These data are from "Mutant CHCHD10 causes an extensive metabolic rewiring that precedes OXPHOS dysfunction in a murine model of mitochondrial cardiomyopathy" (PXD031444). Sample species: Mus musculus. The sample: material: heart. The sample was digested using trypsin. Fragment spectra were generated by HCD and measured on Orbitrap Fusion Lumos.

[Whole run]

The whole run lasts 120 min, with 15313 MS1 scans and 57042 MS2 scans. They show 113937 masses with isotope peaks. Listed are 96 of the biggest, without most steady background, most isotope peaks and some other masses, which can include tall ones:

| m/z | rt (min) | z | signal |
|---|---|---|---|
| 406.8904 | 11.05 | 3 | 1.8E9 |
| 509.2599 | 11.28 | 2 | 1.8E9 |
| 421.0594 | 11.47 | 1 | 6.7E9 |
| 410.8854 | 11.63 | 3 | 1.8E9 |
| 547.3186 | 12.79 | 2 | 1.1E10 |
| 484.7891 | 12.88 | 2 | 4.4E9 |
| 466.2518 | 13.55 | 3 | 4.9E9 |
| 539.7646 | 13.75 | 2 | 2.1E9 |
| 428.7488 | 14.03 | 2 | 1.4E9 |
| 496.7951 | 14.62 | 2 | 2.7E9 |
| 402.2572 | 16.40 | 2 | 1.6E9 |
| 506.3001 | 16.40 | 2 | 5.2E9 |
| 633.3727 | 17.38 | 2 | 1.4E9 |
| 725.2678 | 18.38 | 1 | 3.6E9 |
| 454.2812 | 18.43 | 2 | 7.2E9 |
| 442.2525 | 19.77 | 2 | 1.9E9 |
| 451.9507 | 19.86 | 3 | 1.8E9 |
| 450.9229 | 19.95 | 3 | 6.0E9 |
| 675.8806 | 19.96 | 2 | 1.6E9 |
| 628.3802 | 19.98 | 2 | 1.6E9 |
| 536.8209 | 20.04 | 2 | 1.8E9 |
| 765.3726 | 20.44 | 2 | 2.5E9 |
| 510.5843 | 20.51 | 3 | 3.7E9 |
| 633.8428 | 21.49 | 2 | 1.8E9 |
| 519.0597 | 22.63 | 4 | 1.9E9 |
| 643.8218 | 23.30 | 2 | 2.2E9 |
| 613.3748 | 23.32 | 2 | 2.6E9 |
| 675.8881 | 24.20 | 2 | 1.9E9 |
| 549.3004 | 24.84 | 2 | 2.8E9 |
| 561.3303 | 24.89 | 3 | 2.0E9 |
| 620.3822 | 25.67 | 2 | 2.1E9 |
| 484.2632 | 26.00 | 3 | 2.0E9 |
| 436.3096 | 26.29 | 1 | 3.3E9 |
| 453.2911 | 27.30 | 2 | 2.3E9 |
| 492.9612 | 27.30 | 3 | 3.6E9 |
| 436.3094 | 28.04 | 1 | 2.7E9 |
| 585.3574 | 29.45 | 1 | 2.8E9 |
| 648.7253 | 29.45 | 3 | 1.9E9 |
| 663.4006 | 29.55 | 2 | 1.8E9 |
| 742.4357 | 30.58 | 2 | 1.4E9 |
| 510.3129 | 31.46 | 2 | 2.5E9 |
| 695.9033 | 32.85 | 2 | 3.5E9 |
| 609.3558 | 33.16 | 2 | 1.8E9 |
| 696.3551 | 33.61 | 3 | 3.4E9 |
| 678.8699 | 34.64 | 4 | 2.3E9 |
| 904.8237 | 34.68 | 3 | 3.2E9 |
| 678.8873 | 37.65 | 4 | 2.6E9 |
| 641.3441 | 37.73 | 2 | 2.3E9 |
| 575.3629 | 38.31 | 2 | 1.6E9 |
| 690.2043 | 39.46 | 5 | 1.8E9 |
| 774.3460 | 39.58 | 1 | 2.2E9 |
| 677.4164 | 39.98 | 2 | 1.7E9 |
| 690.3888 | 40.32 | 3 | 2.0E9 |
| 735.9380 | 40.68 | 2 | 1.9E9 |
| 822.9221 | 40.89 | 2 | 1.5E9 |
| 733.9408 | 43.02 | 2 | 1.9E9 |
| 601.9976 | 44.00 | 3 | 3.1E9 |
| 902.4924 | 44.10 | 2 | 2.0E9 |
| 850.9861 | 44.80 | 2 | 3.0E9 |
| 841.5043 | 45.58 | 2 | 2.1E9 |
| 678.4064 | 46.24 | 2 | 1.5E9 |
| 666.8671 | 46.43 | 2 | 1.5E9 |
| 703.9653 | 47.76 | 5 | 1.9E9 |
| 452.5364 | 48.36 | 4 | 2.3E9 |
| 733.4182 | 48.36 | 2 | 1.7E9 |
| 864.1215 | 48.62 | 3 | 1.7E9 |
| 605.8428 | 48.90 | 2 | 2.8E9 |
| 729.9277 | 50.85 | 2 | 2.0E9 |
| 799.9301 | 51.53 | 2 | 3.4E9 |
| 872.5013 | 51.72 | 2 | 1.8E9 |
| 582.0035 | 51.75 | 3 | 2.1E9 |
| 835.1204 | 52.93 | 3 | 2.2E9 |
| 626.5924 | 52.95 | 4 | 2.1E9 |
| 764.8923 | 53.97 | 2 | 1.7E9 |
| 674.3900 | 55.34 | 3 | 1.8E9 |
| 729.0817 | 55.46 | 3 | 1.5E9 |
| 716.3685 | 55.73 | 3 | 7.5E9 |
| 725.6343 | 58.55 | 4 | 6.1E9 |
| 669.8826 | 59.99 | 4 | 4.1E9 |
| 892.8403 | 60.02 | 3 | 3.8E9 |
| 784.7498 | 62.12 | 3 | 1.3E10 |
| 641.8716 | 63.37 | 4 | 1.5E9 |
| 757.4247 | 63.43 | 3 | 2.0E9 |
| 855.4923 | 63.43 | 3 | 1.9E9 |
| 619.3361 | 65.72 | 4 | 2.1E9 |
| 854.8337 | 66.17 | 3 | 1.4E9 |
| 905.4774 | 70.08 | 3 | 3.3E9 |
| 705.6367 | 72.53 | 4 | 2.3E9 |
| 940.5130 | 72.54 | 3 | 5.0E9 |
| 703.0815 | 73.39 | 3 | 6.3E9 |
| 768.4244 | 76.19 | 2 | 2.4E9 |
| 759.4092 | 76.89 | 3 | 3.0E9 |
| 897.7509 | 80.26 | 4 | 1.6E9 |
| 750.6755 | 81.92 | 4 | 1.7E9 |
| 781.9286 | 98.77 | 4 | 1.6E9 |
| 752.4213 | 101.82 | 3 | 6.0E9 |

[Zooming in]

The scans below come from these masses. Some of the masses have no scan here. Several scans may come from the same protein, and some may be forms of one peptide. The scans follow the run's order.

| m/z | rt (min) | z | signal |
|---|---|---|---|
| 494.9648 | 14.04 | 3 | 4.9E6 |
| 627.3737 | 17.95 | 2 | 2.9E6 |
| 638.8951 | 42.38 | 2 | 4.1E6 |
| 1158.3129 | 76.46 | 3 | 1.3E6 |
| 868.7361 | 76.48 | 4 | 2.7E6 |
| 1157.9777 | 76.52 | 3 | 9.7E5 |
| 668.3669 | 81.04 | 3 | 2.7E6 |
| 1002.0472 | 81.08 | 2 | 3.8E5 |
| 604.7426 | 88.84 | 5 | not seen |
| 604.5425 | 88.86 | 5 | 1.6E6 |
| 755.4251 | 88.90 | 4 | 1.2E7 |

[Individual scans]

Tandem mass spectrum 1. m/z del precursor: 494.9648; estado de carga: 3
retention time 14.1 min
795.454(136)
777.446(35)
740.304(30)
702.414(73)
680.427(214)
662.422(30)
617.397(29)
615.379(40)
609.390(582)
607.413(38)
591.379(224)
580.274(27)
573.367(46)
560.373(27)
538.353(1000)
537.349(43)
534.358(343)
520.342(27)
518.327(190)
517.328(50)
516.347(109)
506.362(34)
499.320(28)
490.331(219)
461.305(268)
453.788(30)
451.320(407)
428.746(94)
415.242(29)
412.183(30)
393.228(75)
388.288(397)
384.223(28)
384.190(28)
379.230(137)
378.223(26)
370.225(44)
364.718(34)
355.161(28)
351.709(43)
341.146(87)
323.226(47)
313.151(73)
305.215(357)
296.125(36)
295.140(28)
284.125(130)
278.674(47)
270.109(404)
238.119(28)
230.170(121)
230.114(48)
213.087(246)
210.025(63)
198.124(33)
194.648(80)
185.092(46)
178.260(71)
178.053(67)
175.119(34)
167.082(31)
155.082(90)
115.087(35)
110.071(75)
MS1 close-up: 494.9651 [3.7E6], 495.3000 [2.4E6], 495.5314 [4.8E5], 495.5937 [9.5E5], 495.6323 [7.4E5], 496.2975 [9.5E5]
Fragment matches: 155.082 is int(GP), 185.092 is int(PD-CO), 213.087 is int(PD), 230.114 is int(AAS), 270.109 is int(GPD), 284.125 is int(PDA), 305.215 is intact tag, 341.146 is int(GPDA), 355.161 is int(PDAA), 393.228 is b5-H2O++, 428.746 is b6-H2O++, 451.320 is y1, 490.331 is int(K[TMTpro]G), 506.362 is a2, 516.347 is b2-H2O, 517.328 is b2-NH3, 520.342 is y2-H2O, 534.358 is b2, 538.353 is y2, 573.367 is b3-H2O, 591.379 is b3, 609.390 is y3, 662.422 is y4-H2O, 680.427 is y4, 702.414 is int(K[TMTpro]GPD), 777.446 is y5-H2O, 795.454 is y5
Likeliest peptide: TK[TMTpro]GPDAASK[TMTpro]
Estimated probability: 0.99

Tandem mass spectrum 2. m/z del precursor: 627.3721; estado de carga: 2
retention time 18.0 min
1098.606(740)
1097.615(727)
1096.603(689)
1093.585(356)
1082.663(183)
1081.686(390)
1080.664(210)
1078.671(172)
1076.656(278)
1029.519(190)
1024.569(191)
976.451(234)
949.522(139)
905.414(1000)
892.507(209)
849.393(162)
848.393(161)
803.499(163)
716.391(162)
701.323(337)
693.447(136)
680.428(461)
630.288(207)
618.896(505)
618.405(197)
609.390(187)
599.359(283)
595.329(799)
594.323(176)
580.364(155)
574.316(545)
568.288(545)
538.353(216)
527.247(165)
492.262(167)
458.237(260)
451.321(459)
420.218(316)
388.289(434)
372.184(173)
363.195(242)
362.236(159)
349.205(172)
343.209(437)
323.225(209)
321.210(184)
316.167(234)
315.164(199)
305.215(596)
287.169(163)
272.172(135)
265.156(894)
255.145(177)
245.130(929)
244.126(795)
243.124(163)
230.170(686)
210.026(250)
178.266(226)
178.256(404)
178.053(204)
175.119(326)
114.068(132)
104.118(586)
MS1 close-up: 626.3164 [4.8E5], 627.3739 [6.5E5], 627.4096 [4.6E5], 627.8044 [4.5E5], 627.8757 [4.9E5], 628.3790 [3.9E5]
Compared with scan 1, the neutral mass is about 229.14 Da lighter. Shared peaks include that scan's y1, y2, y3 and y4. Shifted by that mass: scan 1's b3 to 362.236 (b1 here).
Fragment matches: 305.215 is intact tag, 362.236 is b1, 451.321 is y1, 538.353 is y2, 574.316 is b3, 609.390 is y3, 680.428 is y4, 716.391 is b5, 892.507 is y6
Likeliest peptide: [TMTpro]-GPDAASK[TMTpro]
Estimated probability: 0.90

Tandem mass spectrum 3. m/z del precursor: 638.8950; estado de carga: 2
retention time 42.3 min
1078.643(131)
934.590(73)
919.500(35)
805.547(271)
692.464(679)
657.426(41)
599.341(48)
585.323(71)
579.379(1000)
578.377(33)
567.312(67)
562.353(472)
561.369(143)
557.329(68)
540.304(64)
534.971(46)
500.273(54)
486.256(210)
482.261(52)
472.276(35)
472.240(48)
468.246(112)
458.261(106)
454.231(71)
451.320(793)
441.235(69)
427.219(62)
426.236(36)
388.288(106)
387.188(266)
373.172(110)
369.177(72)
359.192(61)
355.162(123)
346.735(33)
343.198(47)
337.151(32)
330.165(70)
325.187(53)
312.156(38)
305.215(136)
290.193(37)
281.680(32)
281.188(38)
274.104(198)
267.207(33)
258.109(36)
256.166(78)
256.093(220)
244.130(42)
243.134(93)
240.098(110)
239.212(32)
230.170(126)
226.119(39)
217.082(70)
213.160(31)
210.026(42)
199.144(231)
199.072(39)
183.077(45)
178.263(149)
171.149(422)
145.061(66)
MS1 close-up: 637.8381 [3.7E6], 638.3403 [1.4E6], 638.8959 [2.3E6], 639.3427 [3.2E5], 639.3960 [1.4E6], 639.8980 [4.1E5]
Fragment matches: 145.061 is int(GS), 171.149 is a2, 199.072 is int(SE-H2O), 199.144 is b2, 217.082 is int(SE), 226.119 is int(VGS-H2O), 243.134 is int(EL), 244.130 is int(VGS), 256.093 is int(GSE-H2O), 256.166 is b3, 274.104 is int(GSE), 305.215 is intact tag, 312.156 is int(SEL-H2O), 325.187 is b4-H2O, 330.165 is int(SEL), 343.198 is b4, 373.172 is int(VGSE), 387.188 is int(GSEL), 451.320 is y1, 454.231 is b5-H2O, 472.240 is b5, 557.329 is a6, 561.369 is y2-H2O, 562.353 is y2-NH3, 567.312 is b6-H2O, 579.379 is y2, 585.323 is b6, 692.464 is y3, 805.547 is y4, 934.590 is y5, 1078.643 is y7
Likeliest peptide: VVGSELIQK[TMTpro]
Estimated probability: 0.99

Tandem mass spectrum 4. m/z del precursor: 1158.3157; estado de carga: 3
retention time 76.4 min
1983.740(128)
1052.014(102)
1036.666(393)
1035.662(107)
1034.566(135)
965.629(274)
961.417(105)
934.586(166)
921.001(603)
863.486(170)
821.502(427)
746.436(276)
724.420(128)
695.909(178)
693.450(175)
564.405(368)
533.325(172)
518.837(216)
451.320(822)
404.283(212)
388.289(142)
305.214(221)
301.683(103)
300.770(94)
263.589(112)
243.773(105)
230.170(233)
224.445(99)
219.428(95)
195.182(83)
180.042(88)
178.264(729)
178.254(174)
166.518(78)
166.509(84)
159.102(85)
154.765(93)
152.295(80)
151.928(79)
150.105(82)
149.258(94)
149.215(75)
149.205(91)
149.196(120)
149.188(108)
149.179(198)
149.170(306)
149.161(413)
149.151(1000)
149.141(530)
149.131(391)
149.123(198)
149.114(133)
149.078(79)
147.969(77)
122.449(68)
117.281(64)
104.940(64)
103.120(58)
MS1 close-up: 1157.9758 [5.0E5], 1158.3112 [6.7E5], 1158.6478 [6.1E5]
Fragment matches: 305.214 is intact tag, 404.283 is b1, 451.320 is y1, 518.837 is b4++, 533.325 is b2, 564.405 is y2, 693.450 is y3, 695.909 is b7++, 746.436 is b8++, 821.502 is y4, 863.486 is b10++, 921.001 is b11++, 934.586 is y5, 965.629 is b3, 1034.566 is b14++, 1036.666 is b4
Likeliest peptide: [TMTpro]-VEK[TMTpro]APQETYADIGGLDNQIQEIK[TMTpro] with an M+1 precursor
Estimated probability: 0.98

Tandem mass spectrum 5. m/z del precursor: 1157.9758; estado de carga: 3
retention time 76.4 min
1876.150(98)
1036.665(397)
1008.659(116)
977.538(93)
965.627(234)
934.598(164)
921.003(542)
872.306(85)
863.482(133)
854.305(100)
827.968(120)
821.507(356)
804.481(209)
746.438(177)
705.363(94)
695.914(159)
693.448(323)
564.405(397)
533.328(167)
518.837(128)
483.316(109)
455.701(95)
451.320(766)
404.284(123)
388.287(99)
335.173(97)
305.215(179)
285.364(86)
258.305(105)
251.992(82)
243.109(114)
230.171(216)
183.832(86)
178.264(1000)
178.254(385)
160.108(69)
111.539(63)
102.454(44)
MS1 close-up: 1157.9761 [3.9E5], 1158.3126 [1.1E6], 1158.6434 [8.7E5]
Fragment matches: 243.109 is int(NQ), 305.215 is intact tag, 404.284 is b1, 451.320 is y1, 483.316 is b3++, 518.837 is b4++, 533.328 is b2, 564.405 is y2, 693.448 is y3, 695.914 is b7++, 746.438 is b8++, 804.481 is y4-NH3, 821.507 is y4, 827.968 is b9++, 863.482 is b10++, 921.003 is b11++, 934.598 is y5, 965.627 is b3, 977.538 is b12++, 1036.665 is b4
Likeliest peptide: [TMTpro]-VEK[TMTpro]APQETYADIGGLDNQIQEIK[TMTpro]
Estimated probability: 0.99

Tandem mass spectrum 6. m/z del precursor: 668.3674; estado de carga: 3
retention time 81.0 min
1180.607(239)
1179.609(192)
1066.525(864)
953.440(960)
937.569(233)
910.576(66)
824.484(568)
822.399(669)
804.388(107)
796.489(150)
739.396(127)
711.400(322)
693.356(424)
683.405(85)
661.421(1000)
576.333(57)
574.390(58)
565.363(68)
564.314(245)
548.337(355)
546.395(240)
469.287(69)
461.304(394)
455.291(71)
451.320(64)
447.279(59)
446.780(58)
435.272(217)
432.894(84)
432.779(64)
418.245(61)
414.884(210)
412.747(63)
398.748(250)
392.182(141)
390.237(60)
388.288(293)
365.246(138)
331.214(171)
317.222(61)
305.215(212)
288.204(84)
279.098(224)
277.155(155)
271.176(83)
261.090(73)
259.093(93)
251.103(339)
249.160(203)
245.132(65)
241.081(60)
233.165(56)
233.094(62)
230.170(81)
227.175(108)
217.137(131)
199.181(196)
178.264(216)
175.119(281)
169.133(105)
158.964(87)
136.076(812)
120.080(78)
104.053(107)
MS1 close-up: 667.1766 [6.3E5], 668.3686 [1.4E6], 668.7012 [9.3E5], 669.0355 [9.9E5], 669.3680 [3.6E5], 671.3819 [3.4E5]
Fragment matches: 104.053 is immonium M, 120.080 is immonium F, 136.076 is immonium Y, 175.119 is y1, 199.181 is int(LL-CO), 217.137 is int(LM-CO), 227.175 is int(LL), 233.094 is int(ME-CO), 241.081 is int(EE-H2O), 245.132 is int(LM), 249.160 is int(YL-CO), 251.103 is int(DY-CO), 259.093 is int(EE), 261.090 is int(ME), 271.176 is y2-NH3, 277.155 is int(YL), 279.098 is int(DY), 288.204 is y2, 305.215 is intact tag, 331.214 is b3++, 390.237 is int(YLL), 392.182 is int(DYL), 412.747 is b4++, 418.245 is y3-NH3, 435.272 is y3, 469.287 is b5++, 546.395 is b2, 548.337 is int(K[TMTpro]D), 564.314 is y4, 661.421 is b3, 693.356 is y5, 711.400 is int(K[TMTpro]DY), 796.489 is a4, 804.388 is y6-H2O, 822.399 is y6, 824.484 is b4, 937.569 is b5, 953.440 is y7, 1066.525 is y8, 1179.609 is y9, 1180.607 is y9 isotope
Likeliest peptide: IK[TMTpro]DYLLMEEEFIR
Estimated probability: 0.99

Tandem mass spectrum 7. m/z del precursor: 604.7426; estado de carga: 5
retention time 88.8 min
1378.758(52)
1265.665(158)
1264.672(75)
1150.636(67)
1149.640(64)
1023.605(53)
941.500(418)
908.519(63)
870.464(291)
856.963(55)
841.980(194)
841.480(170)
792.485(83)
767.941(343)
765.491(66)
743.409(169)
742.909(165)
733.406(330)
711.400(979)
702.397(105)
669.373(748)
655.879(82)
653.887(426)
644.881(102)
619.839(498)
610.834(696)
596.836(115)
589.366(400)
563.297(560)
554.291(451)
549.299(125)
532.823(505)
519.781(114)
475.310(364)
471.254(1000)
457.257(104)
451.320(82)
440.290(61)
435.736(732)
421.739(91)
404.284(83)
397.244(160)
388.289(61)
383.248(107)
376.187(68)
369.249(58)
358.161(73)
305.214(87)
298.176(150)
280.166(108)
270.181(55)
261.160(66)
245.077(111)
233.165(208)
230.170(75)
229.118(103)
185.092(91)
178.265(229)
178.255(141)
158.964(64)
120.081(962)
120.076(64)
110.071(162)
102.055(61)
Fragment matches: 102.055 is immonium E, 110.071 is immonium H, 120.081 is immonium F, 185.092 is int(PS), 229.118 is int(ID), 233.165 is int(FI-CO), 245.077 is int(DE), 261.160 is int(FI), 280.166 is int(PSI-H2O), 298.176 is int(PSI), 305.214 is intact tag, 358.161 is int(IDE), 376.187 is int(FID), 383.248 is y4++, 397.244 is int(PSIV), 404.284 is b1, 435.736 is b5++, 471.254 is b6++, 475.310 is y6++, 519.781 is b7++, 532.823 is y7++, 554.291 is b8-H2O++, 563.297 is b8++, 589.366 is y8++, 610.834 is b9-H2O++, 619.839 is b9++, 644.881 is y9-H2O++, 653.887 is y9++, 669.373 is b10++, 702.397 is y10-H2O++, 711.400 is y10++, 733.406 is b4, 742.909 is b11++, 743.409 is b11++ isotope, 765.491 is y4, 767.941 is y11++, 841.480 is y12++, 841.980 is y12++ isotope, 856.963 is b13++, 870.464 is b5, 941.500 is b6
Likeliest peptide: [TMTpro]-VAEEHAPSIVFIDEIDAIGTK[TMTpro]R with an M+1 precursor
Estimated probability: 0.99

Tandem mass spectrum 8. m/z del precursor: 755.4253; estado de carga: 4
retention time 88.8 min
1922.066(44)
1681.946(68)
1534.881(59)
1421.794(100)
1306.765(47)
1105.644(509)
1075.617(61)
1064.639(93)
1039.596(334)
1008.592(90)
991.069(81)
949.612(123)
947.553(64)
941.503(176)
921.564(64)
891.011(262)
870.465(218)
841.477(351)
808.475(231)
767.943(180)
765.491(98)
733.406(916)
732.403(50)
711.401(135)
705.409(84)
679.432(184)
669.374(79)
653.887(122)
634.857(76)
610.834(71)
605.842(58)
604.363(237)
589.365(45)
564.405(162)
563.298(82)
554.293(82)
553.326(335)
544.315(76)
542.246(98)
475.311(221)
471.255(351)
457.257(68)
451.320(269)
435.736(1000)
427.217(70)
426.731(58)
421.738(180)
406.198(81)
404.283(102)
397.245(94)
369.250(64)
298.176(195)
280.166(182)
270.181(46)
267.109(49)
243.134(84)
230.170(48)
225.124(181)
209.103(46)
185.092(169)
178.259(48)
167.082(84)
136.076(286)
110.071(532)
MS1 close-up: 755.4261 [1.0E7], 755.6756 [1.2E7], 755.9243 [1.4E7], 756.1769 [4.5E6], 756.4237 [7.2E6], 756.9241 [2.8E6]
Fragment matches: 110.071 is immonium H, 167.082 is int(PS-H2O), 185.092 is int(PS), 209.103 is int(HA), 225.124 is int(EI-H2O), 243.134 is int(EI), 267.109 is int(EH), 280.166 is int(PSI-H2O), 298.176 is int(PSI), 397.245 is int(PSIV), 404.283 is b1, 426.731 is b5-H2O++, 435.736 is b5++, 471.255 is b6++, 544.315 is int(PSIVF), 554.293 is b8-H2O++, 563.298 is b8++, 589.365 is y8++, 604.363 is b3, 610.834 is b9-H2O++, 653.887 is y9++, 669.374 is b10++, 705.409 is a4, 711.401 is y10++, 733.406 is b4, 765.491 is y4, 767.943 is y11++, 841.477 is y12++, 870.465 is b5, 891.011 is y13++, 941.503 is b6, 947.553 is y14++, 949.612 is y6, 991.069 is y15++, 1039.596 is y16++, 1064.639 is y7, 1306.765 is y9, 1421.794 is y10, 1534.881 is y11, 1681.946 is y12
Likeliest peptide: [TMTpro]-VAEEHAPSIVFIDEIDAIGTK[TMTpro]R
Estimated probability: 0.99

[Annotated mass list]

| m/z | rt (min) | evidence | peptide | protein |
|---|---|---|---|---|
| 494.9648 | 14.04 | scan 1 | TK[TMTpro]GPDAASK[TMTpro] | Psmc1 |
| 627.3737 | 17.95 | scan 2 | [TMTpro]-GPDAASK[TMTpro] | Psmc1 |
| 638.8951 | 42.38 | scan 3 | VVGSELIQK[TMTpro] | Psmc1 |
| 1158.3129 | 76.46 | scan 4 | [TMTpro]-VEK[TMTpro]APQETYADIGGLDNQIQEIK[TMTpro] with an M+1 precursor | Psmc1 |
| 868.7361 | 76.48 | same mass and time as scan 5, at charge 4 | [TMTpro]-VEK[TMTpro]APQETYADIGGLDNQIQEIK[TMTpro] | Psmc1 |
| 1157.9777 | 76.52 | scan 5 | [TMTpro]-VEK[TMTpro]APQETYADIGGLDNQIQEIK[TMTpro] | Psmc1 |
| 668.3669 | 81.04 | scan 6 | IK[TMTpro]DYLLMEEEFIR | Psmc1 |
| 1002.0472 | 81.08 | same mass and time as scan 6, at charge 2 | IK[TMTpro]DYLLMEEEFIR | Psmc1 |
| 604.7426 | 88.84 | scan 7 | [TMTpro]-VAEEHAPSIVFIDEIDAIGTK[TMTpro]R with an M+1 precursor | Psmc1 |
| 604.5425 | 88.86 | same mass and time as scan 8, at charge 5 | [TMTpro]-VAEEHAPSIVFIDEIDAIGTK[TMTpro]R | Psmc1 |
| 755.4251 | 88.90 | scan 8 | [TMTpro]-VAEEHAPSIVFIDEIDAIGTK[TMTpro]R | Psmc1 |

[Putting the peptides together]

- Scans 1, 2, 3, 4, 5, 6, 7 and 8: 6 peptides of 26S proteasome regulatory subunit 4 (Psmc1, P62192). These scans cover residues 40-48, 68-80, 176-198, 250-258 and 273-294 of its 440 residues.